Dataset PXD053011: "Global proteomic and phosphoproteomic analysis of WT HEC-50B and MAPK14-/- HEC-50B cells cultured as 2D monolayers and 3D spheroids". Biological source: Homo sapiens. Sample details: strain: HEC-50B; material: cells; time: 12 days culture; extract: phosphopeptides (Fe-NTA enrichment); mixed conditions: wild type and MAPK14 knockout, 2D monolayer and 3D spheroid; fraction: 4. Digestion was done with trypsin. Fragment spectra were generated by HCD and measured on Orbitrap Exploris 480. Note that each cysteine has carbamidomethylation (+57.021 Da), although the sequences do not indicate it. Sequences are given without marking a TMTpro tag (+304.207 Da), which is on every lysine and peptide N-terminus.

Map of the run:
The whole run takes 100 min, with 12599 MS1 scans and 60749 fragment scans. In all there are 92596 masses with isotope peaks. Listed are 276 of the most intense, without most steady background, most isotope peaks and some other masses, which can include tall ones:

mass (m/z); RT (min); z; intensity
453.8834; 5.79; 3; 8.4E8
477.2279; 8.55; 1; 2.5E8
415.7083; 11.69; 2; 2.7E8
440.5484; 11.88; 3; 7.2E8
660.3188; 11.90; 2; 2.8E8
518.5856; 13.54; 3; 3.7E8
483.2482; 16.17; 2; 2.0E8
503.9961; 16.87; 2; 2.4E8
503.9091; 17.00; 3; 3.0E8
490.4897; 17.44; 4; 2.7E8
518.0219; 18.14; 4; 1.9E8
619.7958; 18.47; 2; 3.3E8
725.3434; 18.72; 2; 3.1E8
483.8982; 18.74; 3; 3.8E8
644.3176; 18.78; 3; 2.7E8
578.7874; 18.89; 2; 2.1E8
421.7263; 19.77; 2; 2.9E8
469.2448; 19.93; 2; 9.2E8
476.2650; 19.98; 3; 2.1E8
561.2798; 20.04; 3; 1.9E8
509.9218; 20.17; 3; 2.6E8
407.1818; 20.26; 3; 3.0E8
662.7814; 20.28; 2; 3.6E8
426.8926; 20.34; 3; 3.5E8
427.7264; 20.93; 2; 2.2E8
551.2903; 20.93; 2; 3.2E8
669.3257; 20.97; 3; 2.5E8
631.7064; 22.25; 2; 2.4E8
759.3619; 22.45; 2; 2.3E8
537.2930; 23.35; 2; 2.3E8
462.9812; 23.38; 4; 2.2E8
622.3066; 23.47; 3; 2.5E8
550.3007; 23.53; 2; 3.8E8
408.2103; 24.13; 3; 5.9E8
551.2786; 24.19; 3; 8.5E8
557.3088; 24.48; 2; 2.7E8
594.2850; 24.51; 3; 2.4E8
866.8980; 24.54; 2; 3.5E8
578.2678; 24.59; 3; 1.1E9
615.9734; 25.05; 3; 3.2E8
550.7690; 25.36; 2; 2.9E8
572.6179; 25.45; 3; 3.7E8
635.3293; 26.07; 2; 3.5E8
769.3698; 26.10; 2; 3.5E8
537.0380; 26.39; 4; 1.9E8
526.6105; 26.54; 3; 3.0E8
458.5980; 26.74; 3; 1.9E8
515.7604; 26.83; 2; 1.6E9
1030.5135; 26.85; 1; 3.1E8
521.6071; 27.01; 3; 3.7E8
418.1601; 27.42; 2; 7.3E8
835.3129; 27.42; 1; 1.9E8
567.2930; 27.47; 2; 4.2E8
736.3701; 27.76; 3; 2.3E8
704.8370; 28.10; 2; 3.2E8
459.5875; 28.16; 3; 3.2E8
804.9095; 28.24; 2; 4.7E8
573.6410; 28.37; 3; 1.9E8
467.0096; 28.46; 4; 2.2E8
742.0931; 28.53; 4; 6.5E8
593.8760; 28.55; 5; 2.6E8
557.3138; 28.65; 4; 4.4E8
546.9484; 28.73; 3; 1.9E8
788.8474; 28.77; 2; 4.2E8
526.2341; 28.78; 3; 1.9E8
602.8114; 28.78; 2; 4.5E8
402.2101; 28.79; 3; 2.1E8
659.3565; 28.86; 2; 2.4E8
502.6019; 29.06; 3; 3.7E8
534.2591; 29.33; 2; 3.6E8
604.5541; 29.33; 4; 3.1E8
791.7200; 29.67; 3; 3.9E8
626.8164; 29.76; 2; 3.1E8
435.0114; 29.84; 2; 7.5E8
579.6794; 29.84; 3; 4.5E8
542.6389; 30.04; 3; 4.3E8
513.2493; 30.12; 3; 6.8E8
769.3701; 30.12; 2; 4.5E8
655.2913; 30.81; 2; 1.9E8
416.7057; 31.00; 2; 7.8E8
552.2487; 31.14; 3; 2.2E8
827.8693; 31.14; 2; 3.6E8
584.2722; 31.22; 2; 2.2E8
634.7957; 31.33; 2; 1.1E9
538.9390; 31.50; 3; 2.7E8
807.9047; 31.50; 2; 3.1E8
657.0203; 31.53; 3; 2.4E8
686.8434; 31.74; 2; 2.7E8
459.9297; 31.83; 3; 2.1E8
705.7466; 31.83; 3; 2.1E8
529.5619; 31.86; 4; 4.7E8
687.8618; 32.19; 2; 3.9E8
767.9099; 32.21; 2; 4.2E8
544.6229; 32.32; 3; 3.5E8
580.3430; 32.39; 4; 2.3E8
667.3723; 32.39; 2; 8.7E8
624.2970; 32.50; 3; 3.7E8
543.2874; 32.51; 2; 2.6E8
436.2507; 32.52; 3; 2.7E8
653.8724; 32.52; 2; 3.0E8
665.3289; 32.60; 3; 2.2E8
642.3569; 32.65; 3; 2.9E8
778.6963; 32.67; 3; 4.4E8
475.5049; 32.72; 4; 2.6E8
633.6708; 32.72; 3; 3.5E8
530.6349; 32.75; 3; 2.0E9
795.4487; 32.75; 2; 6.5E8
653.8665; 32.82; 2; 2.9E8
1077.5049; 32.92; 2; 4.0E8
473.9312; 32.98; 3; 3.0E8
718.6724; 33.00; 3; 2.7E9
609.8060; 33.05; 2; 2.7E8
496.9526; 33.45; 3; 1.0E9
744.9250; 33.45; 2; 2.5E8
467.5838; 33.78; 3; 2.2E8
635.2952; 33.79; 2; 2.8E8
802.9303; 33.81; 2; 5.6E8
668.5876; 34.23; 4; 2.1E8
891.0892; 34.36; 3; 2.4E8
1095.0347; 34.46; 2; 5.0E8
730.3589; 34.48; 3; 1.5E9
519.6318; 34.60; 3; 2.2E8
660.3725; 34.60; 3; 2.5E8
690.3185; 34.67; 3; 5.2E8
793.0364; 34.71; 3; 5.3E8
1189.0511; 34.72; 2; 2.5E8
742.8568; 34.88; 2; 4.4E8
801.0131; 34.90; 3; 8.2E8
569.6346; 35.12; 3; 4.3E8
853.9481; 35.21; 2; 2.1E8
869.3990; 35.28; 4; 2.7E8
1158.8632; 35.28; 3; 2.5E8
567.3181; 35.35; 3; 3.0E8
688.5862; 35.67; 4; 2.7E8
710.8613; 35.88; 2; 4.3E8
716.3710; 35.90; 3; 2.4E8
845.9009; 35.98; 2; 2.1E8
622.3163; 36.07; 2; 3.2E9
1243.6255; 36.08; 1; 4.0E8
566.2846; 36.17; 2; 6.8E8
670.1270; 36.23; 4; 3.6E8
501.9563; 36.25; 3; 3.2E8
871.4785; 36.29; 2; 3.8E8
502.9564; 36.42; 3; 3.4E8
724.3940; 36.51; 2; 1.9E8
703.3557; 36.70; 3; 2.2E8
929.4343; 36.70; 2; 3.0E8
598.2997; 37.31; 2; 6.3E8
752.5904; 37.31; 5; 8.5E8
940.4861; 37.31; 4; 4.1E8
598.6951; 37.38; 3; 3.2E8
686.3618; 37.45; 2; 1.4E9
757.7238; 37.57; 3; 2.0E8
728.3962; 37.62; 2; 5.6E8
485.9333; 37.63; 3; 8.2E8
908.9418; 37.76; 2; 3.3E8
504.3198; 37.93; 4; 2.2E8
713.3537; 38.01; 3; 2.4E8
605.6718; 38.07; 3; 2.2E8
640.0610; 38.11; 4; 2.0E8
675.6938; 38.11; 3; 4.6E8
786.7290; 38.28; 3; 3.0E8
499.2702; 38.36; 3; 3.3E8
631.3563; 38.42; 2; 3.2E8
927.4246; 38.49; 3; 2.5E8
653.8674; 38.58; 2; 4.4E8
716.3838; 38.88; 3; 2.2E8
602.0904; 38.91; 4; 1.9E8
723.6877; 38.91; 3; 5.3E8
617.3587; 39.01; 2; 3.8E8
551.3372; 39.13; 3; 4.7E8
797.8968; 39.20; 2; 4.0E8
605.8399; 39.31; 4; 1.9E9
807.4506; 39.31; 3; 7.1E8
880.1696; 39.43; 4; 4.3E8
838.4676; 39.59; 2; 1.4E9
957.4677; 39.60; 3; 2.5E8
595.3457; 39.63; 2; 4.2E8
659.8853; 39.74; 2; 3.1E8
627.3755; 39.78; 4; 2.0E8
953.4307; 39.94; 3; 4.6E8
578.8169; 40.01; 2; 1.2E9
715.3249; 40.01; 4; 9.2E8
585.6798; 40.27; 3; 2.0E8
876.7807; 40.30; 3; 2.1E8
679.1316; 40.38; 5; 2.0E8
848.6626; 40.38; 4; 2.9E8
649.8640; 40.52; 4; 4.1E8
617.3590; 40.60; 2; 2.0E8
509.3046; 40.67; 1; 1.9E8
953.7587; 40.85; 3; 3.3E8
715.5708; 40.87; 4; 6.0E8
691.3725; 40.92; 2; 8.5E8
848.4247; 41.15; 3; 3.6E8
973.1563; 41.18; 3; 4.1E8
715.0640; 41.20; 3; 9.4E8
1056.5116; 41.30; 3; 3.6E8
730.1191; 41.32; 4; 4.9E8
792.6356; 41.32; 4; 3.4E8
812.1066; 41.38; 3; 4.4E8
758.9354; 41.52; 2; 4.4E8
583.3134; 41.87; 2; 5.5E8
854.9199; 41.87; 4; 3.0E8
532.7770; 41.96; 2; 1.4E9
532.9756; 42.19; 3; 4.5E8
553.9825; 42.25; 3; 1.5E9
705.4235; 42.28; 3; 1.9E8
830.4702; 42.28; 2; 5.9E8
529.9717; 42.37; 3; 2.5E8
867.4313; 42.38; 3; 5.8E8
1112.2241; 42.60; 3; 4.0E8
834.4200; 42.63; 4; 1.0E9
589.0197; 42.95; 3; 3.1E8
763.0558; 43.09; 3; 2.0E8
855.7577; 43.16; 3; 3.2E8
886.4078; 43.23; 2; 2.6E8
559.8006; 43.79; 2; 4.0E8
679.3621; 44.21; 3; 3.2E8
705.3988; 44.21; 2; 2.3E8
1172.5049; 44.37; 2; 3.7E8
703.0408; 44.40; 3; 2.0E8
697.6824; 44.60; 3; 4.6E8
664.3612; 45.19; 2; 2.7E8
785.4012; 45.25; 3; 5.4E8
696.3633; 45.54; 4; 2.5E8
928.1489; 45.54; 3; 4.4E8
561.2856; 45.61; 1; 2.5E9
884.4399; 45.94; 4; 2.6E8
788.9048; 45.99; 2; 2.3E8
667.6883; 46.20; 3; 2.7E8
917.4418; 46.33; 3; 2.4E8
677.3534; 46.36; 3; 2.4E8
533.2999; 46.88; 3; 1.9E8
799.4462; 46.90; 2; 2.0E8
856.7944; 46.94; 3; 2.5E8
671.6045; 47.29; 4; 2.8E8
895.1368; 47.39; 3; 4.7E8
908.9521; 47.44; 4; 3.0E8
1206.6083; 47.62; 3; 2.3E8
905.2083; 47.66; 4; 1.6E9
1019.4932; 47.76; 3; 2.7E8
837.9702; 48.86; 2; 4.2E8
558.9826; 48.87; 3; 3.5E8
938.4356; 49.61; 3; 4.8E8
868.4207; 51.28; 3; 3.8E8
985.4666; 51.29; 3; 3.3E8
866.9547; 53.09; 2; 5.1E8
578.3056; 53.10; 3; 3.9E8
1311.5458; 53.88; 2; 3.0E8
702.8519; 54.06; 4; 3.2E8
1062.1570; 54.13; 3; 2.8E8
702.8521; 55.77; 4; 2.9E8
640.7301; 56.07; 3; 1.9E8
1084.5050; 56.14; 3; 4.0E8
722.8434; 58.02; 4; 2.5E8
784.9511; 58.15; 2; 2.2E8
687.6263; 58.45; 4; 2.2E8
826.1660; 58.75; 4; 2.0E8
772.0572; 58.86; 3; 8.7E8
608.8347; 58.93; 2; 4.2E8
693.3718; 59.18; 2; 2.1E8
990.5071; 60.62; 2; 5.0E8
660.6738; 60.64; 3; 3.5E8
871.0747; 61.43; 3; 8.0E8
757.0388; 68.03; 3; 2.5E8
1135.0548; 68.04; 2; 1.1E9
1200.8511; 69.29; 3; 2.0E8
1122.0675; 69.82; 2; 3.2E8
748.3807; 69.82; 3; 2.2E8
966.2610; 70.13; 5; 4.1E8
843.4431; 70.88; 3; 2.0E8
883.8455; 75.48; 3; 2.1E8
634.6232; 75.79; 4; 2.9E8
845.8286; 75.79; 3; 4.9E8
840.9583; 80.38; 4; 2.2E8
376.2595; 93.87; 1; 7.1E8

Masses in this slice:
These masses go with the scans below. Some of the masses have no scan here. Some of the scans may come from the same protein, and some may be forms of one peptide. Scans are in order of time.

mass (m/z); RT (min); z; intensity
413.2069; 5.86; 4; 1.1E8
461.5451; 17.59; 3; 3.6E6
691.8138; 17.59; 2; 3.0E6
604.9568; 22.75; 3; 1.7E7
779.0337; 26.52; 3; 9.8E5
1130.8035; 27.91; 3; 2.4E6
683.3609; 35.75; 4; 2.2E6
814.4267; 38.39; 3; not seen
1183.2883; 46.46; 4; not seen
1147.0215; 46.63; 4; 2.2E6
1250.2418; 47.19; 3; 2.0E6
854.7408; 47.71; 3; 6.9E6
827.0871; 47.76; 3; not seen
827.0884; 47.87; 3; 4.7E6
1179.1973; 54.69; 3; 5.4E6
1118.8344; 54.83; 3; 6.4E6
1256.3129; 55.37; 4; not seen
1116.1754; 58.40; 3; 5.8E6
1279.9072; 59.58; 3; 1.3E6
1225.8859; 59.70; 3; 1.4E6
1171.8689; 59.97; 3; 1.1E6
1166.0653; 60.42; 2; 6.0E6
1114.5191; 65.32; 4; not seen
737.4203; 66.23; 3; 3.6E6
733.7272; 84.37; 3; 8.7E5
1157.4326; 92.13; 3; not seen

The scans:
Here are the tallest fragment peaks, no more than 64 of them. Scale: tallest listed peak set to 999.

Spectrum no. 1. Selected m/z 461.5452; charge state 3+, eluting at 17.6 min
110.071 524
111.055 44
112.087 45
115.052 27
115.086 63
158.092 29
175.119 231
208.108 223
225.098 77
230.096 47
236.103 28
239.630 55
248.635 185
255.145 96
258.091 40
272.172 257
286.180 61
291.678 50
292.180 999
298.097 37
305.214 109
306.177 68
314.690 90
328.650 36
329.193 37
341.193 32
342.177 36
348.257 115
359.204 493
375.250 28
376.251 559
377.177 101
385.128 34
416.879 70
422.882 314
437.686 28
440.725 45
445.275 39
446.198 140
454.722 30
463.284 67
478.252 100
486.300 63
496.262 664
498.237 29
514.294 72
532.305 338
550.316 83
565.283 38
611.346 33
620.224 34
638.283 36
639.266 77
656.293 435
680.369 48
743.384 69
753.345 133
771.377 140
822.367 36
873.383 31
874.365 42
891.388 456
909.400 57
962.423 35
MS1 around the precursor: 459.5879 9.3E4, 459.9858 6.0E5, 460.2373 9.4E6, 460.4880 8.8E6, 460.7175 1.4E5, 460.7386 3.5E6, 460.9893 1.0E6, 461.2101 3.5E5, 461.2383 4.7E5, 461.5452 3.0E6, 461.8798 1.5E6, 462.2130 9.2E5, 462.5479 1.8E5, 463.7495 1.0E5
Fragment annotation: 175.119 = y(1)+ +R, 272.172 = y(2)+ +P, 359.204 = y(3)+ +S, 496.262 = y(4)+ +H, 248.635 = y(4)++, 656.293 = y(5)+ +C, 328.650 = y(5)++, 753.345 = y(6)+ +P, 377.177 = y(6)++, 376.251 = b(1)+ +A, 463.284 = b(2)+ +S, 158.092 = y(1)-NH3+, 255.145 = y(2)-NH3+, 341.193 = y(3)-H2O+, 342.177 = y(3)-NH3+, 478.252 = y(4)-H2O+, 239.630 = y(4)-H2O++, 638.283 = y(5)-H2O+, 639.266 = y(5)-NH3+, 822.367 = y(7)-H3PO4+, 909.400 = y(8)-H3PO4+, 445.275 = b(2)-H2O+, 532.305 = b(3)-H3PO4+, 348.257 = a(1)+, 225.098 = internal-HS, 230.096 = internal-PC-CO, 258.091 = internal-PC, 298.097 = internal-CH, 385.128 = internal-CHS, 110.071 = imm(H), 112.087 = imm(R-NH3), 305.214 = tag ion
Likeliest peptide: ASS[Phospho]PCHSPR, high

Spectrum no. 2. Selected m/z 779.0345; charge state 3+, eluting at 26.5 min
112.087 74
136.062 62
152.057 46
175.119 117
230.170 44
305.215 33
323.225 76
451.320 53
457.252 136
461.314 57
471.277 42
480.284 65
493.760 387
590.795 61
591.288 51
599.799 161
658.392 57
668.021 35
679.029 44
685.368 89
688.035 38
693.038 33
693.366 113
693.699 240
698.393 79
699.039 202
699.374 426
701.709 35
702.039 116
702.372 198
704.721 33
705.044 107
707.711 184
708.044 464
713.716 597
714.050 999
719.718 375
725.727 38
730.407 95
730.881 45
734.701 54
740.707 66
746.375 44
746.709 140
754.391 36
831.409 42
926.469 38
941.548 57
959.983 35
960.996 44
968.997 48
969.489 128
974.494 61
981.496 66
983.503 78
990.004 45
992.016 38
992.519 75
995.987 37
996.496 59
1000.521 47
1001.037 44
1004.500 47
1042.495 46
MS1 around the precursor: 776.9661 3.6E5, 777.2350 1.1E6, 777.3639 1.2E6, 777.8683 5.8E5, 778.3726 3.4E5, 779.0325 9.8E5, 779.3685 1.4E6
Fragment annotation: 175.119 = y(1)+ +R, 457.252 = y(4)+ +PAN, 493.760 = y(9)++, 599.799 = y(11)++ +PD, 461.314 = b(1)+ +R, 754.391 = y(7)-NH3+, 969.489 = y(9)-NH3+, 590.795 = y(11)-H2O++, 591.288 = y(11)-NH3++, 658.392 = b(3)-H3PO4+, 746.375 = p-H3PO4+++, 112.087 = imm(R-NH3), 305.215 = tag ion
Likeliest peptide: RQS[Phospho]LTS[Phospho]PDSQSARPANR, low; or RQSLT[Phospho]S[Phospho]PDSQSARPANR, very low; or RQS[Phospho]LT[Phospho]SPDSQSARPANR, very low
The peaks do not settle the modification site.

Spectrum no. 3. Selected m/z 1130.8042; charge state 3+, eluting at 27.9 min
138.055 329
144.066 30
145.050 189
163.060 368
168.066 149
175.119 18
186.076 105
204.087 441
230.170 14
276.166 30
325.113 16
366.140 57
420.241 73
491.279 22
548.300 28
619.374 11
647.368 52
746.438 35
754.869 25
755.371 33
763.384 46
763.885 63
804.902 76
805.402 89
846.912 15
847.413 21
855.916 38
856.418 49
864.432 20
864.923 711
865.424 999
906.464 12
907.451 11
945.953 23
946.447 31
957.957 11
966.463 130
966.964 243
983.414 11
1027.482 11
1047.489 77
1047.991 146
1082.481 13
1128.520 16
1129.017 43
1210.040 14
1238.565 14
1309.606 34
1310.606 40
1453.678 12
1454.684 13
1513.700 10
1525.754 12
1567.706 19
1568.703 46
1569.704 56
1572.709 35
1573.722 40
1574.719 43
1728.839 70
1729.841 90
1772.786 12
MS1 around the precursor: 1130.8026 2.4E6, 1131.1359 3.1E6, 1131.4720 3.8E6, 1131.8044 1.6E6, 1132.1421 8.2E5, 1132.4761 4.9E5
Fragment annotation: 175.119 = y(1)+ +R, 276.166 = y(2)+ +T, 420.241 = b(1)+ +D, 491.279 = b(2)+ +A, 548.300 = b(3)+ +G, 647.368 = b(4)+ +V, 746.438 = b(5)+ +V, 906.464 = b(6)+ +C, 619.374 = a(4)+, 138.055 = oxonium HexNAc fragment, 144.066 = oxonium HexNAc fragment, 168.066 = oxonium HexNAc-2H2O, 186.076 = oxonium HexNAc-H2O, 204.087 = oxonium HexNAc, 366.140 = oxonium HexHexNAc, 763.384 = Y0++, 864.923 = Y1++, 966.463 = Y2++, 1047.489 = Y3++, 1128.520 = Y4++, 1525.754 = Y0+, 1728.839 = Y1+, 763.885 = Y0++ M+1, 865.424 = Y1++ M+1, 966.964 = Y2++ M+1, 1047.991 = Y3++ M+1, 1129.017 = Y4++ M+1, 1729.841 = Y1+ M+1
Likeliest peptide: DAGVVCTN[Glycan:HexNAc2Hex9]ETR, fairly high

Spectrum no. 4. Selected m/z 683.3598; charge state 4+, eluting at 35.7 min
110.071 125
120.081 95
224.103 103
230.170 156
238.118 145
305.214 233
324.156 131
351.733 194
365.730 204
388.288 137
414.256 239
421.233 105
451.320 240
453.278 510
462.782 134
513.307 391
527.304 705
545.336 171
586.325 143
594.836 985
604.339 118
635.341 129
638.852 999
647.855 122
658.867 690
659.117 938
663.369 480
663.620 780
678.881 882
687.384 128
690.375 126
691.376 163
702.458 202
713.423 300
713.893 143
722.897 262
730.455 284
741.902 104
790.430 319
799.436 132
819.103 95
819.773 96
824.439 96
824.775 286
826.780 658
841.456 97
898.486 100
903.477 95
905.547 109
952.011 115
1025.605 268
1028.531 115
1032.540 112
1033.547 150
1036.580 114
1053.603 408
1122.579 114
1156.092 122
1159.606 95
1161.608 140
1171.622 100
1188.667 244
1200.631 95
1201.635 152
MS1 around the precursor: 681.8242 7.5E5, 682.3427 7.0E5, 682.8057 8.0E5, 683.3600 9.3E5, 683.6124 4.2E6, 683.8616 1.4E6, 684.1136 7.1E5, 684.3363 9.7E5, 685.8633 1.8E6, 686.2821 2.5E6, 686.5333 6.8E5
Fragment annotation: 451.320 = y(1)+ +K, 905.547 = y(6)+, 453.278 = y(6)++, 1188.667 = y(9)+ +PGE, 594.836 = y(9)++, 678.881 = y(11)++ +PA, 730.455 = b(4)+, 365.730 = b(4)++, 414.256 = b(5)++ +P, 462.782 = b(6)++ +P, 1053.603 = b(7)+ +E, 527.304 = b(7)++, 604.339 = b(9)++ +PG, 586.325 = y(9)-NH3++, 741.902 = y(13)-H3PO4++, 790.430 = y(14)-H3PO4++, 903.477 = y(16)-H3PO4++, 952.011 = y(17)-H3PO4++, 545.336 = b(2)-NH3+, 713.423 = b(4)-NH3+, 1036.580 = b(7)-NH3+, 638.852 = b(10)-H3PO4++, 687.384 = b(11)-H3PO4++, 722.897 = b(12)-H3PO4++, 702.458 = a(4)+, 1025.605 = a(7)+, 658.867 = p-H3PO4++++, 324.156 = internal-PPE, 305.214 = tag ion, 659.117 = p-H3PO4++++ M+1
Likeliest peptide: RTPAPPEPGS[Phospho]PAPGEGPSGRK, high

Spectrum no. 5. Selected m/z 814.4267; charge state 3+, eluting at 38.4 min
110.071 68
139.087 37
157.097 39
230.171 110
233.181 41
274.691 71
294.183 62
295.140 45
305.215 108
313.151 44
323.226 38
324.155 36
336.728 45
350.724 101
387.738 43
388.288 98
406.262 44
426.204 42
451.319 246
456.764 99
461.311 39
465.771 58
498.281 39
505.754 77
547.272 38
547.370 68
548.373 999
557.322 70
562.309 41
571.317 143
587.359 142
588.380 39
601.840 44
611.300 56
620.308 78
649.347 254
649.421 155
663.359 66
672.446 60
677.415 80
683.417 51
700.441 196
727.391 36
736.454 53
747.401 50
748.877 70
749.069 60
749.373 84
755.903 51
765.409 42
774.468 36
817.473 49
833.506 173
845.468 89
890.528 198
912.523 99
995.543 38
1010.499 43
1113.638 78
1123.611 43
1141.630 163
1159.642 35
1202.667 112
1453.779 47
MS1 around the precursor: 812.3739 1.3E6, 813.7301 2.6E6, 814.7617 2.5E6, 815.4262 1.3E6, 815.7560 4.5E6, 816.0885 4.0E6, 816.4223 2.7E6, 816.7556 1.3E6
Fragment annotation: 451.319 = y(1)+ +K, 548.373 = y(2)+ +P, 274.691 = y(2)++, 649.421 = y(3)+ +T, 736.454 = y(4)+ +S, 833.506 = y(5)+ +P, 890.528 = y(6)+ +G, 1202.667 = y(9)+ +PSQ, 601.840 = y(9)++, 461.311 = b(1)+ +R, 1010.499 = b(6)+, 505.754 = b(6)++, 620.308 = b(8)++ +TQ, 587.359 = b(3)-H3PO4+, 294.183 = b(3)-H3PO4++, 700.441 = b(4)-H3PO4+, 350.724 = b(4)-H3PO4++, 912.523 = b(6)-H3PO4+, 456.764 = b(6)-H3PO4++, 547.272 = b(7)-H2O++, 1141.630 = b(8)-H3PO4+, 571.317 = b(8)-H3PO4++, 611.300 = b(8)-H2O++, 663.359 = b(10)-H3PO4++, 1453.779 = b(11)-H3PO4+, 727.391 = b(11)-H3PO4++, 755.903 = b(12)-H3PO4++, 295.140 = internal-QPS-H2O, 313.151 = internal-QPS, 305.215 = tag ion
Likeliest peptide: RGS[Phospho]LPDTQPSQGPSTPK, high

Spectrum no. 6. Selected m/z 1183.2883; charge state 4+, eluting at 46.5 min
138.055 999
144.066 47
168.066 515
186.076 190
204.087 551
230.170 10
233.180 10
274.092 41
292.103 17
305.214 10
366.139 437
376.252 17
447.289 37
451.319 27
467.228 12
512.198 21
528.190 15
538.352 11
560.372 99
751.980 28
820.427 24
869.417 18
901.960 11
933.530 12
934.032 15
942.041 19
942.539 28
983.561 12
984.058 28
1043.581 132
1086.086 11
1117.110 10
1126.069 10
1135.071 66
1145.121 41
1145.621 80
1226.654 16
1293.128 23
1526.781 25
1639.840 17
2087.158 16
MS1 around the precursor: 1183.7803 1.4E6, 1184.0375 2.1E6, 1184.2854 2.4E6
Fragment annotation: 451.319 = y(1)+ +K, 538.352 = y(2)+ +S, 1226.654 = y(9)+, 376.252 = b(1)+ +A, 447.289 = b(2)+ +A, 560.372 = b(3)+ +I, 138.055 = oxonium HexNAc fragment, 144.066 = oxonium HexNAc fragment, 168.066 = oxonium HexNAc-2H2O, 186.076 = oxonium HexNAc-H2O, 204.087 = oxonium HexNAc, 274.092 = oxonium NeuAc-H2O, 292.103 = oxonium NeuAc, 366.139 = oxonium HexHexNAc, 528.190 = oxonium Hex2HexNAc, 942.041 = Y0++, 1043.581 = Y1++, 1145.121 = Y2++, 305.214 = tag ion, 942.539 = Y0++ M+1, 1145.621 = Y2++ M+1
Likeliest peptide: AAIPSALDTNSSK with an N-glycan of about 2847 Da, composition not settled, fairly high

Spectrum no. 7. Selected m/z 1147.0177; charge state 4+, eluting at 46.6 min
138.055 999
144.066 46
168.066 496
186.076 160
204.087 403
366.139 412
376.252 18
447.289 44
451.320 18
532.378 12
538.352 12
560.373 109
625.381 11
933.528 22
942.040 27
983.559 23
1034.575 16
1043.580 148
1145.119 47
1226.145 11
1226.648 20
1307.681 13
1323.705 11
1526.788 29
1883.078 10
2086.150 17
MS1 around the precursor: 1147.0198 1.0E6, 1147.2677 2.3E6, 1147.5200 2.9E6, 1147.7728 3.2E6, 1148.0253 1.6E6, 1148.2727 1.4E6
Fragment annotation: 451.320 = y(1)+ +K, 538.352 = y(2)+ +S, 625.381 = y(3)+ +S, 1226.648 = y(9)+, 1323.705 = y(10)+ +P, 376.252 = b(1)+ +A, 447.289 = b(2)+ +A, 560.373 = b(3)+ +I, 532.378 = a(3)+, 138.055 = oxonium HexNAc fragment, 144.066 = oxonium HexNAc fragment, 168.066 = oxonium HexNAc-2H2O, 186.076 = oxonium HexNAc-H2O, 204.087 = oxonium HexNAc, 366.139 = oxonium HexHexNAc, 942.040 = Y0++, 1043.580 = Y1++, 1145.119 = Y2++, 1226.145 = Y3++, 1883.078 = Y0+, 2086.150 = Y1+
Likeliest peptide: AAIPSALDTNSSK carrying about 2702 Da of N-glycan of unsettled composition, fairly high

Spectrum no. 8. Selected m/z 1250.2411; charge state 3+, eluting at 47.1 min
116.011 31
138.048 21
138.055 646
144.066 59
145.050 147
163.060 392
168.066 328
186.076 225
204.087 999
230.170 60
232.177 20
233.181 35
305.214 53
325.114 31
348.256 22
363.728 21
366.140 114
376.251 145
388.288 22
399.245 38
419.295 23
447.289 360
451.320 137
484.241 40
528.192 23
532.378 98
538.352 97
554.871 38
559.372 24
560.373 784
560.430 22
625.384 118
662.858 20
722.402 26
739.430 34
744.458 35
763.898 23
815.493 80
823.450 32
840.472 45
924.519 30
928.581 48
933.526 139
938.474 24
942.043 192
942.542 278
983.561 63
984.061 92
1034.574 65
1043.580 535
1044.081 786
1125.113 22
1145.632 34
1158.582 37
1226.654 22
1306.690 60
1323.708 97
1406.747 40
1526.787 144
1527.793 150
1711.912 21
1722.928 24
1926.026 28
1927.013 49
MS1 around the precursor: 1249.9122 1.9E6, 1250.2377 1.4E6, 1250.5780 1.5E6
Fragment annotation: 451.320 = y(1)+ +K, 538.352 = y(2)+ +S, 625.384 = y(3)+ +S, 739.430 = y(4)+ +N, 840.472 = y(5)+ +T, 1226.654 = y(9)+, 1323.708 = y(10)+ +P, 376.251 = b(1)+ +A, 447.289 = b(2)+ +A, 560.373 = b(3)+ +I, 744.458 = b(5)+ +PS, 815.493 = b(6)+ +A, 928.581 = b(7)+ +L, 722.402 = y(4)-NH3+, 823.450 = y(5)-NH3+, 938.474 = y(6)-NH3+, 1306.690 = y(10)-NH3+, 348.256 = a(1)+, 419.295 = a(2)+, 532.378 = a(3)+, 138.055 = oxonium HexNAc fragment, 144.066 = oxonium HexNAc fragment, 168.066 = oxonium HexNAc-2H2O, 186.076 = oxonium HexNAc-H2O, 204.087 = oxonium HexNAc, 366.140 = oxonium HexHexNAc, 528.192 = oxonium Hex2HexNAc, 942.043 = Y0++, 1043.580 = Y1++, 484.241 = internal-PSALD, 305.214 = tag ion, 942.542 = Y0++ M+1, 1044.081 = Y1++ M+1
Likeliest peptide: AAIPSALDTN[Glycan:HexNAc2Hex9]SSK with an M+1 precursor, fairly high

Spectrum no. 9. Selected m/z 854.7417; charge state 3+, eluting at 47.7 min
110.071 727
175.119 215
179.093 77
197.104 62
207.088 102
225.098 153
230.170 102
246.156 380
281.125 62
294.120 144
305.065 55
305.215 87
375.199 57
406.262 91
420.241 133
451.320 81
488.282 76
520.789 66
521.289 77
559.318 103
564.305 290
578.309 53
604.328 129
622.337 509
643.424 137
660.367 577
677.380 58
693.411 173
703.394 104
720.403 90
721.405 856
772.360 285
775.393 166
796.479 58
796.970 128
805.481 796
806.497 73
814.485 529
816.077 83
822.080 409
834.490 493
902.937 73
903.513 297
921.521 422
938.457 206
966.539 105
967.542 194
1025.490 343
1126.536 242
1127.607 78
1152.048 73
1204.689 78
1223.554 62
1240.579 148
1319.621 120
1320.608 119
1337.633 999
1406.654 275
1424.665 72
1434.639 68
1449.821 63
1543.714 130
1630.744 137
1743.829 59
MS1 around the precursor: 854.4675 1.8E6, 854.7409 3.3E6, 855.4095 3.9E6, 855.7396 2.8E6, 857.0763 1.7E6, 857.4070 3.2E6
Fragment annotation: 175.119 = y(1)+ +R, 246.156 = y(2)+ +A, 375.199 = y(3)+ +E, 488.282 = y(4)+ +L, 559.318 = y(5)+ +A, 660.367 = y(6)+ +T, 775.393 = y(7)+ +D, 938.457 = y(8)+ +Y, 1025.490 = y(9)+ +S, 1126.536 = y(10)+ +T, 1240.579 = y(11)+ +N, 1337.633 = y(12)+ +P, 420.241 = b(1)+ +D, 521.289 = b(2)+ +T, 622.337 = b(3)+ +T, 721.405 = b(4)+ +V, 834.490 = b(5)+ +I, 921.521 = b(6)+ +S, 1223.554 = y(11)-NH3+, 1319.621 = y(12)-H2O+, 1320.608 = y(12)-NH3+, 1406.654 = y(13)-H3PO4+, 1543.714 = y(14)-H3PO4+, 772.360 = y(14)-H3PO4++, 1630.744 = y(15)-H3PO4+, 1743.829 = y(16)-H3PO4+, 604.328 = b(3)-H2O+, 703.394 = b(4)-H2O+, 903.513 = b(6)-H2O+, 520.789 = b(7)-H2O++, 1127.607 = b(8)-H3PO4+, 564.305 = b(8)-H3PO4++, 902.937 = b(14)-H3PO4++, 693.411 = a(4)+, 806.497 = a(5)+, 822.080 = p-H3PO4+++, 197.104 = internal-SH-CO, 207.088 = internal-SH-H2O, 225.098 = internal-SH, 305.065 = internal-HS[Phospho], 110.071 = imm(H), 305.215 = tag ion
Likeliest peptide: DTTVISHS[Phospho]PNTSYDTALEAR, high

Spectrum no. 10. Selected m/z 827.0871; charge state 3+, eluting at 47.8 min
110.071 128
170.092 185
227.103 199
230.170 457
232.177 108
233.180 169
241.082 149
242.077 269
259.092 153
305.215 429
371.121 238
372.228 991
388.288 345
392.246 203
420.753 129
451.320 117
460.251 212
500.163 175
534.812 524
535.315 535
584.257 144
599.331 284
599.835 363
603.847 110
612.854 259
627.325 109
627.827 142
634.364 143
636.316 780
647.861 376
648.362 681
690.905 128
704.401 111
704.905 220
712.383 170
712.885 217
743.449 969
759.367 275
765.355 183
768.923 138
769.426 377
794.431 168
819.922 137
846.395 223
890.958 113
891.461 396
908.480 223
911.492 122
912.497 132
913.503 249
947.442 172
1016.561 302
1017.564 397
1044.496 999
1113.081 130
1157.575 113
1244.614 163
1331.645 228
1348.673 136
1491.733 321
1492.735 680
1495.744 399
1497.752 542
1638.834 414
Fragment annotation: 460.251 = y(4)+, 759.367 = y(7)+ +PSD, 846.395 = y(8)+ +S, 947.442 = y(9)+ +T, 1044.496 = y(10)+ +P, 1157.575 = y(11)+ +L, 1244.614 = y(12)+ +S, 1331.645 = y(13)+ +S, 1638.834 = y(16)+ +PPI, 819.922 = y(16)++, 743.449 = b(4)-H3PO4+, 372.228 = b(4)-H3PO4++, 420.753 = b(5)-H3PO4++, 612.854 = b(9)-H3PO4++, 794.431 = p-H3PO4+++, 305.215 = tag ion
Likeliest peptide: RAQT[Phospho]PPISSLPTSPSDEVGR, high

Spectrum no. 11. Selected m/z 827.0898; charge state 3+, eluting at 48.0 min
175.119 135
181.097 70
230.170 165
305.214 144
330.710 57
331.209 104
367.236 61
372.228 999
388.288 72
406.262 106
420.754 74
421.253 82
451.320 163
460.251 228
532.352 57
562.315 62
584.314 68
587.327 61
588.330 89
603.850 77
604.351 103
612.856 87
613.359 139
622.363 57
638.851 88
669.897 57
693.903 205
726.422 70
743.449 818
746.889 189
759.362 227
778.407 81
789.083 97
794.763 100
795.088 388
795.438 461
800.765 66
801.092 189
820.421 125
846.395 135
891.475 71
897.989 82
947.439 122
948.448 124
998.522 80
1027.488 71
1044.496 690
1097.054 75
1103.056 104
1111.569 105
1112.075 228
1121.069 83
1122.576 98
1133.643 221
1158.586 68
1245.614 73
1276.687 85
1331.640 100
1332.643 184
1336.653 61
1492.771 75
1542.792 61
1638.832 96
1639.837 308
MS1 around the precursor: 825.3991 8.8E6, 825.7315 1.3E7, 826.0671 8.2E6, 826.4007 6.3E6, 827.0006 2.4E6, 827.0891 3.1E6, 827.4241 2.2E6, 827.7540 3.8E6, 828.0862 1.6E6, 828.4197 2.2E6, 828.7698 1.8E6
Same precursor as scan 10 and at about the same time. Recurring here: scan 10's y(4)+, y(7)+, y(8)+, y(9)+, y(10)+, y(13)+ and y(16)+.
Fragment annotation: 175.119 = y(1)+ +R, 331.209 = y(3)+ +VG, 460.251 = y(4)+ +E, 759.362 = y(7)+ +PSD, 846.395 = y(8)+ +S, 947.439 = y(9)+ +T, 1044.496 = y(10)+ +P, 1331.640 = y(13)+ +SSL, 1638.832 = y(16)+ +PPI, 532.352 = b(2)+ +RA, 330.710 = b(3)++ +Q, 743.449 = b(4)-H3PO4+, 372.228 = b(4)-H3PO4++, 420.754 = b(5)-H3PO4++, 612.856 = b(9)-H3PO4++, 305.214 = tag ion, 948.448 = y(9)+ M+1
Likeliest peptide: RAQT[Phospho]PPISSLPTSPSDEVGR, high

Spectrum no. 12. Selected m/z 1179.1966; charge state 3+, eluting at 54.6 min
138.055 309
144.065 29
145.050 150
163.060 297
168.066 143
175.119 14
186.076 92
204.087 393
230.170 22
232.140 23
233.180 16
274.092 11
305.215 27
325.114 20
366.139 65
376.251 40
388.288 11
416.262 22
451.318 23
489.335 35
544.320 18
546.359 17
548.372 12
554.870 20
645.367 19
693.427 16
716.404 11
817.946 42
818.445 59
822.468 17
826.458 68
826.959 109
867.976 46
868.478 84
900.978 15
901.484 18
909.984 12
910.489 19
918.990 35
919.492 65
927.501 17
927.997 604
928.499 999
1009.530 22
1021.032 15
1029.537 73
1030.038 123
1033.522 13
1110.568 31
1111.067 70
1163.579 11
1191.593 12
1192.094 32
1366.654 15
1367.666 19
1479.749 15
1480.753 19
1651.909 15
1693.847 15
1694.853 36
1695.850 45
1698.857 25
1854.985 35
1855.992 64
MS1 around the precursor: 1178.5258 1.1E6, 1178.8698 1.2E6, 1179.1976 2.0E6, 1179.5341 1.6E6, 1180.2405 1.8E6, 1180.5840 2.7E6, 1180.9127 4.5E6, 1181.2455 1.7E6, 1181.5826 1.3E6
Fragment annotation: 175.119 = y(1)+ +R, 232.140 = y(2)+ +G, 416.262 = y(4)+ +AL, 544.320 = y(5)+ +Q, 645.367 = y(6)+ +T, 716.404 = y(7)+ +A, 1163.579 = y(11)+, 376.251 = b(1)+ +A, 489.335 = b(2)+ +L, 546.359 = b(3)+ +G, 693.427 = b(4)+ +F, 822.468 = b(5)+ +E, 919.492 = b(6)-NH3+, 138.055 = oxonium HexNAc fragment, 144.065 = oxonium HexNAc fragment, 168.066 = oxonium HexNAc-2H2O, 186.076 = oxonium HexNAc-H2O, 204.087 = oxonium HexNAc, 274.092 = oxonium NeuAc-H2O, 366.139 = oxonium HexHexNAc, 826.458 = Y0++, 927.997 = Y1++, 1029.537 = Y2++, 1110.568 = Y3++, 1191.593 = Y4++, 1651.909 = Y0+, 1854.985 = Y1+, 305.215 = tag ion, 826.959 = Y0++ M+1, 928.499 = Y1++ M+1, 1030.038 = Y2++ M+1, 1111.067 = Y3++ M+1, 1192.094 = Y4++ M+1, 1855.992 = Y1+ M+1
Likeliest peptide: ALGFENATQALGR carrying about 1882 Da of N-glycan of unsettled composition, taking the precursor as the M+2 isotope peak, fairly high

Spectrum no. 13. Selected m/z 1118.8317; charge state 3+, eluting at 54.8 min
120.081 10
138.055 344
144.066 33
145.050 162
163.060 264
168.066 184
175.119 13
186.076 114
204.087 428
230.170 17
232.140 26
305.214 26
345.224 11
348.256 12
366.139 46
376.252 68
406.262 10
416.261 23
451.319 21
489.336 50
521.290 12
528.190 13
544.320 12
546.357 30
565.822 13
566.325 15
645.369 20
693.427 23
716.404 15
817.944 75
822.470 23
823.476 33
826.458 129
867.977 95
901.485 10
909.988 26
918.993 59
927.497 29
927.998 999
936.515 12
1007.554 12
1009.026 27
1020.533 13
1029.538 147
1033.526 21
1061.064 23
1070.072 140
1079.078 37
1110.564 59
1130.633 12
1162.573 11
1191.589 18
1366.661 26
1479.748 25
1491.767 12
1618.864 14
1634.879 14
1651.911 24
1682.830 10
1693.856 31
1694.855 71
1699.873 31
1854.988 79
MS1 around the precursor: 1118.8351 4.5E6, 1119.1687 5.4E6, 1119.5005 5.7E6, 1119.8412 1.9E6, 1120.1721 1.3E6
Fragment annotation: 175.119 = y(1)+ +R, 232.140 = y(2)+ +G, 345.224 = y(3)+ +L, 416.261 = y(4)+ +A, 544.320 = y(5)+ +Q, 645.369 = y(6)+ +T, 716.404 = y(7)+ +A, 376.252 = b(1)+ +A, 489.336 = b(2)+ +L, 546.357 = b(3)+ +G, 693.427 = b(4)+ +F, 822.470 = b(5)+ +E, 936.515 = b(6)+ +N, 1007.554 = b(7)+ +A, 348.256 = a(1)+, 138.055 = oxonium HexNAc fragment, 144.066 = oxonium HexNAc fragment, 168.066 = oxonium HexNAc-2H2O, 186.076 = oxonium HexNAc-H2O, 204.087 = oxonium HexNAc, 366.139 = oxonium HexHexNAc, 528.190 = oxonium Hex2HexNAc, 826.458 = Y0++, 927.998 = Y1++, 1029.538 = Y2++, 1110.564 = Y3++, 1191.589 = Y4++, 1651.911 = Y0+, 1854.988 = Y1+, 120.081 = imm(F), 305.214 = tag ion
Likeliest peptide: ALGFEN[Glycan:HexNAc2Hex8]ATQALGR, fairly high

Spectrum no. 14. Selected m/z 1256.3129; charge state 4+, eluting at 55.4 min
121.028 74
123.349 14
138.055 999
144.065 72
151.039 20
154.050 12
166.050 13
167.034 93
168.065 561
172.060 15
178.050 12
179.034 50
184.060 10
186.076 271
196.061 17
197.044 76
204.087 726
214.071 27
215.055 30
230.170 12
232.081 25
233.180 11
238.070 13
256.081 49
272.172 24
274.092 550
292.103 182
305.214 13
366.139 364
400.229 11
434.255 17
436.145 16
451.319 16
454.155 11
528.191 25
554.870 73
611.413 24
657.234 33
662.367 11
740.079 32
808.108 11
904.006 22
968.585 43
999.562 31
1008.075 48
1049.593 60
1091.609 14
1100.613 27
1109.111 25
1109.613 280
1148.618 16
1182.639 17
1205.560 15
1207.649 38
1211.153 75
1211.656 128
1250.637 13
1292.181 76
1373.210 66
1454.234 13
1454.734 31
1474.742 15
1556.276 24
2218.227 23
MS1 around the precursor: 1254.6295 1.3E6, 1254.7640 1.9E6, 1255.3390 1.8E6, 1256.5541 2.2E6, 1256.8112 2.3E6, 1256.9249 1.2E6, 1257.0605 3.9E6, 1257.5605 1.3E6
Fragment annotation: 272.172 = y(2)+ +PR, 968.585 = y(5)+ +TYK, 1148.618 = b(8)+, 138.055 = oxonium HexNAc fragment, 144.065 = oxonium HexNAc fragment, 168.065 = oxonium HexNAc-2H2O, 186.076 = oxonium HexNAc-H2O, 204.087 = oxonium HexNAc, 274.092 = oxonium NeuAc-H2O, 292.103 = oxonium NeuAc, 366.139 = oxonium HexHexNAc, 528.191 = oxonium Hex2HexNAc, 657.234 = oxonium HexHexNAcNeuAc, 740.079 = Y1+++, 1008.075 = Y0++, 1109.613 = Y1++, 1182.639 = Y1+Fuc++, 1211.153 = Y2++, 1292.181 = Y3++, 1373.210 = Y4++, 1454.234 = Y5++, 2218.227 = Y1+, 305.214 = tag ion, 1211.656 = Y2++ M+1, 1454.734 = Y5++ M+1
Likeliest peptide: GLN[Glycan:HexNAc5Hex6Fuc1NeuAc3]LTEDTYKPR, fairly high

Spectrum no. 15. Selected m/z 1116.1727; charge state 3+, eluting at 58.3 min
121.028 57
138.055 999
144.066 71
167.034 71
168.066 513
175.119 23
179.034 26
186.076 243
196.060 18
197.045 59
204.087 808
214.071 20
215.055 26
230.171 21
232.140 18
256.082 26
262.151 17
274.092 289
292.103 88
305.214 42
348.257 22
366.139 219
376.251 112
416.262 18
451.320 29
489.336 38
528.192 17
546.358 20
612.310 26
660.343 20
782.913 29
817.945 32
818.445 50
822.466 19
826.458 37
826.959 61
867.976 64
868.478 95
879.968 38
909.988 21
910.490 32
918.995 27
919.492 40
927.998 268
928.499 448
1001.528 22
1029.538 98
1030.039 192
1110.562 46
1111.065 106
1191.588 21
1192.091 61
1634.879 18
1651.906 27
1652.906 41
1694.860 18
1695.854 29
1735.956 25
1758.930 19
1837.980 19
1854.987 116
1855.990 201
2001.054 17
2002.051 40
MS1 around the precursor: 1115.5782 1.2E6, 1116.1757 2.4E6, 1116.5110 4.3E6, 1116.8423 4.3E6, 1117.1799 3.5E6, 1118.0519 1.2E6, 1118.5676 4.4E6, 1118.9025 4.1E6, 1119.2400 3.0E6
Fragment annotation: 175.119 = y(1)+ +R, 232.140 = y(2)+ +G, 416.262 = y(4)+ +AL, 376.251 = b(1)+ +A, 489.336 = b(2)+ +L, 546.358 = b(3)+ +G, 822.466 = b(5)+ +FE, 919.492 = b(6)-NH3+, 348.257 = a(1)+, 138.055 = oxonium HexNAc fragment, 144.066 = oxonium HexNAc fragment, 168.066 = oxonium HexNAc-2H2O, 186.076 = oxonium HexNAc-H2O, 204.087 = oxonium HexNAc, 274.092 = oxonium NeuAc-H2O, 292.103 = oxonium NeuAc, 366.139 = oxonium HexHexNAc, 528.192 = oxonium Hex2HexNAc, 826.458 = Y0++, 927.998 = Y1++, 1029.538 = Y2++, 1110.562 = Y3++, 1191.588 = Y4++, 1651.906 = Y0+, 1854.987 = Y1+, 2001.054 = Y1+Fuc+, 305.214 = tag ion, 826.959 = Y0++ M+1, 928.499 = Y1++ M+1, 1030.039 = Y2++ M+1, 1111.065 = Y3++ M+1, 1652.906 = Y0+ M+1, 1855.990 = Y1+ M+1, 2002.051 = Y1+Fuc+ M+1
Likeliest peptide: ALGFEN[Glycan:HexNAc3Hex4Fuc1NeuAc1]ATQALGR, fairly high

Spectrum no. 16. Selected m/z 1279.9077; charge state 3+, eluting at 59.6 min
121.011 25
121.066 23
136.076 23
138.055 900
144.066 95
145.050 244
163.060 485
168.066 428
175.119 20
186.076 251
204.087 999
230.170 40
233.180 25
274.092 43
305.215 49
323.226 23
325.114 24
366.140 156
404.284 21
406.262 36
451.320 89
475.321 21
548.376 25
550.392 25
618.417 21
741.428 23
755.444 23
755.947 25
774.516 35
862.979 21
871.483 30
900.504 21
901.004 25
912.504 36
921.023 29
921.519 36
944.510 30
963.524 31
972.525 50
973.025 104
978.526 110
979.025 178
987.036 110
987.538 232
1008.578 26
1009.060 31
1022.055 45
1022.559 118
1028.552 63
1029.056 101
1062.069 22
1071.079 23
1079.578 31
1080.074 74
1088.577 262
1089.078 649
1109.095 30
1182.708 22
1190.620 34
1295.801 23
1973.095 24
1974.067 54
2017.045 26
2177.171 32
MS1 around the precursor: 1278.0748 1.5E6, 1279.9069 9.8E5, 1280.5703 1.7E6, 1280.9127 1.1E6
Fragment annotation: 406.262 = b(1)+ +T, 618.417 = b(3)+ +VI, 774.516 = b(4)+ +R, 755.444 = b(10)++, 138.055 = oxonium HexNAc fragment, 144.066 = oxonium HexNAc fragment, 168.066 = oxonium HexNAc-2H2O, 186.076 = oxonium HexNAc-H2O, 204.087 = oxonium HexNAc, 366.140 = oxonium HexHexNAc, 987.036 = Y0++, 1088.577 = Y1++, 1973.095 = Y0+, 136.076 = imm(Y), 305.215 = tag ion, 755.947 = b(10)++ M+1, 987.538 = Y0++ M+1, 1089.078 = Y1++ M+1
Likeliest peptide: TVIRPFYLTNSSGVD plus an N-glycan near 1865 Da; its composition is open, fairly high

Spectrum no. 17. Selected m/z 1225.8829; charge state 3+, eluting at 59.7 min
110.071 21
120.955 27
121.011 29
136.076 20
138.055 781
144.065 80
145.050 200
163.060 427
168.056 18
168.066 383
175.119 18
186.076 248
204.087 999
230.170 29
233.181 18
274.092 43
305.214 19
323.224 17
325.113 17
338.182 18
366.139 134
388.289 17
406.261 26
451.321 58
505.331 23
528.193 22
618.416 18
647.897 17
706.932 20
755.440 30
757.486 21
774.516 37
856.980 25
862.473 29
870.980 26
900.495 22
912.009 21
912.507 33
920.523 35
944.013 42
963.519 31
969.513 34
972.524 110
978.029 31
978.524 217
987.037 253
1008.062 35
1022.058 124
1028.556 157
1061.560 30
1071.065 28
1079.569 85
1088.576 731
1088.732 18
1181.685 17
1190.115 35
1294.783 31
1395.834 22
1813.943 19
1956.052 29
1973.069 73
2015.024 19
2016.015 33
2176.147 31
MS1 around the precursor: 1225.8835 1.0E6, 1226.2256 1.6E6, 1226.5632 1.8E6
Fragment annotation: 406.261 = b(1)+ +T, 505.331 = b(2)+ +V, 618.416 = b(3)+ +I, 774.516 = b(4)+ +R, 1294.783 = b(8)+, 647.897 = b(8)++, 1395.834 = b(9)+ +T, 755.440 = b(10)++ +N, 870.980 = b(13)++ +SSG, 920.523 = b(14)++ +V, 757.486 = b(4)-NH3+, 862.473 = b(13)-NH3++, 912.009 = b(14)-NH3++, 138.055 = oxonium HexNAc fragment, 144.065 = oxonium HexNAc fragment, 168.066 = oxonium HexNAc-2H2O, 186.076 = oxonium HexNAc-H2O, 204.087 = oxonium HexNAc, 366.139 = oxonium HexHexNAc, 528.193 = oxonium Hex2HexNAc, 987.037 = Y0++, 1088.576 = Y1++, 1190.115 = Y2++, 1973.069 = Y0+, 2176.147 = Y1+, 136.076 = imm(Y), 305.214 = tag ion, 912.507 = b(14)-NH3++ M+1
Likeliest peptide: TVIRPFYLTN[Glycan:HexNAc2Hex8]SSGVD, fairly high

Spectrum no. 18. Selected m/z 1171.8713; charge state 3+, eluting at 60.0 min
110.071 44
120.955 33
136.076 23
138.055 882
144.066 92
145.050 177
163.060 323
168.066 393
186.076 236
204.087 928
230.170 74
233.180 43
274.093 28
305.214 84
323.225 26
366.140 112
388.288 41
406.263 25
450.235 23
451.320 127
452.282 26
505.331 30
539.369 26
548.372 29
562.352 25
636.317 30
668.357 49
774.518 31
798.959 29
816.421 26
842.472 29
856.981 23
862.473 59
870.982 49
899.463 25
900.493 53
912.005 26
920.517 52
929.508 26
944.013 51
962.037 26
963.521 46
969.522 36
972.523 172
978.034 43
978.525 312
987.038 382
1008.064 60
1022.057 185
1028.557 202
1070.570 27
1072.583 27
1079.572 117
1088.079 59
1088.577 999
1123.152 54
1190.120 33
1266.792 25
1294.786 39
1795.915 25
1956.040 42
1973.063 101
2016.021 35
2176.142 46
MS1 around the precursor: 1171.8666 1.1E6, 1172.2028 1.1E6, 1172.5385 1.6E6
Fragment annotation: 406.263 = b(1)+ +T, 505.331 = b(2)+ +V, 774.518 = b(4)+ +IR, 1294.786 = b(8)+, 798.959 = b(11)++ +TNS, 842.472 = b(12)++ +S, 870.982 = b(13)++ +G, 920.517 = b(14)++ +V, 862.473 = b(13)-NH3++, 912.005 = b(14)-NH3++, 1266.792 = a(8)+, 138.055 = oxonium HexNAc fragment, 144.066 = oxonium HexNAc fragment, 168.066 = oxonium HexNAc-2H2O, 186.076 = oxonium HexNAc-H2O, 204.087 = oxonium HexNAc, 366.140 = oxonium HexHexNAc, 987.038 = Y0++, 1088.577 = Y1++, 1190.120 = Y2++, 1973.063 = Y0+, 2176.142 = Y1+, 136.076 = imm(Y), 305.214 = tag ion
Likeliest peptide: TVIRPFYLTN[Glycan:HexNAc2Hex7]SSGVD, fairly high

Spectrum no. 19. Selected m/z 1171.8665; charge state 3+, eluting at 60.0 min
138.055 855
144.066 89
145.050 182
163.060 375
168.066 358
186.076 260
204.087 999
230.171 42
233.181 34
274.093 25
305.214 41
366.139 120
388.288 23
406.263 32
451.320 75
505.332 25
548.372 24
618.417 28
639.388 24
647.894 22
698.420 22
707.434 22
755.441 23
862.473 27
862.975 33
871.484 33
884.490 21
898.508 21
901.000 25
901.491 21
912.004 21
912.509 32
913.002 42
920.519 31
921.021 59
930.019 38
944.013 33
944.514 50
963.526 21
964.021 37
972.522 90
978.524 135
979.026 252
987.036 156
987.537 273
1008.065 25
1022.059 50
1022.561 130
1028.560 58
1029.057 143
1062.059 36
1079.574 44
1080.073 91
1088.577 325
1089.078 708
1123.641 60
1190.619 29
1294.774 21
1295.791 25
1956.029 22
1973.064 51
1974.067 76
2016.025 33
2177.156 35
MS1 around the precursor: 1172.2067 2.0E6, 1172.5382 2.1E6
Fragment annotation: 406.263 = b(1)+ +T, 505.332 = b(2)+ +V, 618.417 = b(3)+ +I, 1294.774 = b(8)+, 647.894 = b(8)++, 698.420 = b(9)++ +T, 755.441 = b(10)++ +N, 920.519 = b(14)++, 639.388 = b(8)-NH3++, 862.473 = b(13)-NH3++, 912.004 = b(14)-NH3++, 138.055 = oxonium HexNAc fragment, 144.066 = oxonium HexNAc fragment, 168.066 = oxonium HexNAc-2H2O, 186.076 = oxonium HexNAc-H2O, 204.087 = oxonium HexNAc, 366.139 = oxonium HexHexNAc, 987.036 = Y0++, 1088.577 = Y1++, 1973.064 = Y0+, 305.214 = tag ion, 862.975 = b(13)-NH3++ M+1, 912.509 = b(14)-NH3++ M+1, 921.021 = b(14)++ M+1, 987.537 = Y0++ M+1, 1089.078 = Y1++ M+1, 1974.067 = Y0+ M+1
Likeliest peptide: TVIRPFYLTN[Glycan:HexNAc2Hex7]SSGVD, fairly high

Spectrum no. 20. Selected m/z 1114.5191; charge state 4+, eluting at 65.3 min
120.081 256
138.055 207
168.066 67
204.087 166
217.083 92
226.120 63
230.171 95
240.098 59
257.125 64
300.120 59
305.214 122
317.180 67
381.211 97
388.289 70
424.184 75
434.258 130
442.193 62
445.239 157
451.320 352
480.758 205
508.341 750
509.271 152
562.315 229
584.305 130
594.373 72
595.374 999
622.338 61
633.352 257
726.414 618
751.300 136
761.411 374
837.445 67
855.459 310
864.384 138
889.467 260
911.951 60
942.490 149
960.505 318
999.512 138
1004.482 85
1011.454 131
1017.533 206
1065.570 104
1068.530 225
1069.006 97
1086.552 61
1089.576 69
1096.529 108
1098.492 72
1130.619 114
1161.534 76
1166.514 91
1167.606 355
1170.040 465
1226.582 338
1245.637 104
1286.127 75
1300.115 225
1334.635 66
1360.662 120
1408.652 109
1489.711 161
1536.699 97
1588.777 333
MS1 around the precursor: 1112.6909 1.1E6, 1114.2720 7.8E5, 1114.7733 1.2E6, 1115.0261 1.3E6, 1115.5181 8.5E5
Fragment annotation: 451.320 = y(1)+ +K, 508.341 = y(2)+ +G, 595.374 = y(3)+ +S, 726.414 = y(4)+ +M, 855.459 = y(5)+ +E, 942.490 = y(6)+ +S, 999.512 = y(7)+ +G, 1166.514 = y(8)+ +S[Phospho], 434.258 = b(1)+ +E, 562.315 = b(2)+ +Q, 633.352 = b(3)+ +A, 761.411 = b(4)+ +Q, 889.467 = b(5)+ +Q, 960.505 = b(6)+ +A, 1017.533 = b(7)+ +G, 1130.619 = b(8)+ +L, 1245.637 = b(9)+ +D, 1360.662 = b(10)+ +D, 1489.711 = b(11)+ +E, 1588.777 = b(12)+ +V, 911.951 = b(14)++ +PH, 1004.482 = b(16)++ +GQ, 1069.006 = b(17)++ +E, 1170.040 = b(19)++ +SD, 1226.582 = b(20)++ +L, 1300.115 = b(21)++ +F, 837.445 = y(5)-H2O+, 1068.530 = y(8)-H3PO4+, 1167.606 = y(9)-H3PO4+, 584.305 = y(9)-H3PO4++, 1161.534 = b(19)-NH3++, 1334.635 = b(22)-H2O++, 1536.699 = b(26)-H2O++, 217.083 = internal-ES, 257.125 = internal-QQ, 120.081 = imm(F), 305.214 = tag ion
Likeliest peptide: EQAQQAGLDDEVPHGQESDLFSETSSVVS[Phospho]GSEMSGK with an M+1 precursor, high

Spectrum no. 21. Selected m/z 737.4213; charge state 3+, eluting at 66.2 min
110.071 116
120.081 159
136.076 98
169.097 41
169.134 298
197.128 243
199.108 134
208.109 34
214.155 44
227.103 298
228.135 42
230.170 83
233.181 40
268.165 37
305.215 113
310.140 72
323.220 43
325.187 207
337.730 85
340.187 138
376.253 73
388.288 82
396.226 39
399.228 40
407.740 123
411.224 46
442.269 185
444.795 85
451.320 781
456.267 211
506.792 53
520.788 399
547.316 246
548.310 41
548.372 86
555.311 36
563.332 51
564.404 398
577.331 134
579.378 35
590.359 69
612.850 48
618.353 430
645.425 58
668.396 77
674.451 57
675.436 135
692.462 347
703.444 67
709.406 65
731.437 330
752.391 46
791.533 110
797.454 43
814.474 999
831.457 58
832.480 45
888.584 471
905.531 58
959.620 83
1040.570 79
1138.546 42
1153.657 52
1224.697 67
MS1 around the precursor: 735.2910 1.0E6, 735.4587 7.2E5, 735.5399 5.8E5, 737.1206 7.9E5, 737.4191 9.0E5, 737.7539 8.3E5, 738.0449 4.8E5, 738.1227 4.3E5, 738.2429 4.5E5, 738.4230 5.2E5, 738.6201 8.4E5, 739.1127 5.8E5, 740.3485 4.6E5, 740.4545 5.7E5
Fragment annotation: 451.320 = y(1)+ +K, 564.404 = y(2)+ +I, 692.462 = y(3)+ +Q, 791.533 = y(4)+ +V, 888.584 = y(5)+ +P, 444.795 = y(5)++, 959.620 = y(6)+ +A, 376.253 = b(1)+ +A, 547.316 = b(3)+ +GN, 618.353 = b(4)+ +A, 731.437 = b(5)+ +L, 1138.546 = b(8)+ +T[Phospho]PE, 674.451 = y(3)-H2O+, 675.436 = y(3)-NH3+, 814.474 = b(6)-H3PO4+, 1040.570 = b(8)-H3PO4+, 1153.657 = b(9)-H3PO4+, 1224.697 = b(10)-H3PO4+, 590.359 = a(4)+, 703.444 = a(5)+, 169.097 = internal-AP, 169.134 = internal-PV-CO, 197.128 = internal-PV, 199.108 = internal-PE-CO, 227.103 = internal-PE, 228.135 = internal-VQ, 268.165 = internal-APV, 325.187 = internal-PVQ, 340.187 = internal-PEL, 396.226 = internal-APVQ, 411.224 = internal-PELA, 305.215 = tag ion
Likeliest peptide: AGNALT[Phospho]PELAPVQIK, high

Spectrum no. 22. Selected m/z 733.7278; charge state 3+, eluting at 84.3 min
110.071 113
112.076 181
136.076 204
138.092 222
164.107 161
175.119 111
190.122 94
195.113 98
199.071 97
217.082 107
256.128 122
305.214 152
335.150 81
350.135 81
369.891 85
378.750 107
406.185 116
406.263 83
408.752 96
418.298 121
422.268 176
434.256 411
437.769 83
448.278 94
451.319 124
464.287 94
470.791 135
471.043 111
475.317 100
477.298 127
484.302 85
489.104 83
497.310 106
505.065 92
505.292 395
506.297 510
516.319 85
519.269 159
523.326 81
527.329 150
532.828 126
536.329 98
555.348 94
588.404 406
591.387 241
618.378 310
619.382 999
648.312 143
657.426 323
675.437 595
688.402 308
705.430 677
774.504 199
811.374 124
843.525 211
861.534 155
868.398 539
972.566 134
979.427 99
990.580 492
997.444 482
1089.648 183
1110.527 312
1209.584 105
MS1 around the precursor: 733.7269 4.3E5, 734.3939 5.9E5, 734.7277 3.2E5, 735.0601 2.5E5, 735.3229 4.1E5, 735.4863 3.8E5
Fragment annotation: 175.119 = y(1)+ +R, 335.150 = y(2)+ +C, 406.185 = y(3)+ +A, 519.269 = y(4)+ +I, 648.312 = y(5)+ +E, 811.374 = y(6)+ +Y, 868.398 = y(7)+ +G, 997.444 = y(8)+ +E, 1110.527 = y(9)+ +I, 1209.584 = y(10)+ +V, 418.298 = b(1)+ +I, 475.317 = b(2)+ +G, 588.404 = b(3)+ +L, 675.437 = b(4)+ +S, 774.504 = b(5)+ +V, 861.534 = b(6)+ +S, 990.580 = b(7)+ +E, 1089.648 = b(8)+ +V, 979.427 = y(8)-H2O+, 657.426 = b(4)-H2O+, 843.525 = b(6)-H2O+, 972.566 = b(7)-H2O+, 199.071 = internal-SE-H2O, 217.082 = internal-SE, 350.135 = internal-EGY, 136.076 = imm(Y), 305.214 = tag ion
Likeliest peptide: IGLSVSEVIEGYEIACR, high

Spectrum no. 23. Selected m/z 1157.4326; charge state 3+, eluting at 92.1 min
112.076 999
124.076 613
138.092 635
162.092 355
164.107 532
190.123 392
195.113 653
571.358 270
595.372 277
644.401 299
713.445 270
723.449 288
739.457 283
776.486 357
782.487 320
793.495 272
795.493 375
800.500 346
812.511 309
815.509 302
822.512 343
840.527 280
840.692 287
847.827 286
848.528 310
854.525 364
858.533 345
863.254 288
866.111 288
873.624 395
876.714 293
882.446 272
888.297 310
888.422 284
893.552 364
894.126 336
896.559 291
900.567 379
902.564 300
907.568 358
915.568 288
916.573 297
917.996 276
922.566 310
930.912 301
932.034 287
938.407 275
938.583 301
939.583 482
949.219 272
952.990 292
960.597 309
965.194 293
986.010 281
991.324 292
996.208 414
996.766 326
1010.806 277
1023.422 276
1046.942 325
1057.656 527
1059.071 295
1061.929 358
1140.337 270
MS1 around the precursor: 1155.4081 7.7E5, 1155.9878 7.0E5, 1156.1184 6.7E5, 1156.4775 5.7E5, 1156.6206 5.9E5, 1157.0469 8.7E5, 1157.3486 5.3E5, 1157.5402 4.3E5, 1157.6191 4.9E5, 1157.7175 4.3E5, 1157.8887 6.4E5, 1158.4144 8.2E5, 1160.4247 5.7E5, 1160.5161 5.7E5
Fragment annotation: no ion series assigned
Likeliest peptide: unknown

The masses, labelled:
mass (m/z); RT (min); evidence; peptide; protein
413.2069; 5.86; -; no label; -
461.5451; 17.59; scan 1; ASS[Phospho]PCHSPR; KIF18B
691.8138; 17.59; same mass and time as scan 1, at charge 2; ASS[Phospho]PCHSPR; KIF18B
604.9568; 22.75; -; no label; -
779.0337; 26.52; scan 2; RQS[Phospho]LTS[Phospho]PDSQSARPANR (site uncertain); HERC1
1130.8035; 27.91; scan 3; DAGVVCTN[Glycan:HexNAc2Hex9]ETR; LGALS3BP
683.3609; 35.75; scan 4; RTPAPPEPGS[Phospho]PAPGEGPSGRK; TFPT
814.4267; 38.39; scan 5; RGS[Phospho]LPDTQPSQGPSTPK; KIF18B
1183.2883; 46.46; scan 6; AAIPSALDTNSSK, glycosylated (about 2847 Da of glycan, composition uncertain); LGALS3BP
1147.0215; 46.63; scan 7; AAIPSALDTNSSK with an N-glycan of about 2702 Da, composition not settled; LGALS3BP
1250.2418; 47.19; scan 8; AAIPSALDTN[Glycan:HexNAc2Hex9]SSK with an M+1 precursor; LGALS3BP
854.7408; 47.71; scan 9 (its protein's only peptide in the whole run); DTTVISHS[Phospho]PNTSYDTALEAR; AMOT (rests on one peptide)
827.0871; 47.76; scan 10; RAQT[Phospho]PPISSLPTSPSDEVGR; HERC1
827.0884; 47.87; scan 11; RAQT[Phospho]PPISSLPTSPSDEVGR; HERC1
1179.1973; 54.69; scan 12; ALGFENATQALGR carrying about 1882 Da of N-glycan of unsettled composition, taking the precursor as the M+2 isotope peak; LGALS3BP
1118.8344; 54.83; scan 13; ALGFEN[Glycan:HexNAc2Hex8]ATQALGR; LGALS3BP
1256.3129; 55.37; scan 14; GLN[Glycan:HexNAc5Hex6Fuc1NeuAc3]LTEDTYKPR; LGALS3BP
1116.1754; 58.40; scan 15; ALGFEN[Glycan:HexNAc3Hex4Fuc1NeuAc1]ATQALGR; LGALS3BP
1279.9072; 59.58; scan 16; TVIRPFYLTNSSGVD plus an N-glycan near 1865 Da; its composition is open; LGALS3BP
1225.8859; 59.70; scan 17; TVIRPFYLTN[Glycan:HexNAc2Hex8]SSGVD; LGALS3BP
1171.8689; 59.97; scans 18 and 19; TVIRPFYLTN[Glycan:HexNAc2Hex7]SSGVD; LGALS3BP
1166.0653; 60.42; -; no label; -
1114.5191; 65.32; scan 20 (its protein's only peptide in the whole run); EQAQQAGLDDEVPHGQESDLFSETSSVVS[Phospho]GSEMSGK with an M+1 precursor; ELP1 (rests on one peptide)
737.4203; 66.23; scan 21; AGNALT[Phospho]PELAPVQIK; TFPT
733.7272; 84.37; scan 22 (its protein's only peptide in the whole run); IGLSVSEVIEGYEIACR; CCT8 (rests on one peptide)
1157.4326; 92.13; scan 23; no label; -

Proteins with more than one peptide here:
- Scans 1 and 5: 2 peptides of Kinesin-like protein KIF18B (KIF18B, Q86Y91). These scans cover residues 660-676 and 680-688 of its 852 residues.
- Scans 2, 10 and 11: 2 peptides of Probable E3 ubiquitin-protein ligase HERC1 (HERC1, Q15751). These scans cover residues 2698-2734 of its 4861 residues.
- Scans 3, 6, 7, 8, 12, 13, 14, 15, 16, 17, 18 and 19: 5 peptides of Galectin-3-binding protein (LGALS3BP, Q08380). These scans cover residues 64-76, 118-128, 396-407, 542-554 and 571-585 of its 585 residues.
- Scans 4 and 21: 2 peptides of TCF3 fusion partner (TFPT, P0C1Z6). These scans cover residues 171-191 and 202-216 of its 253 residues.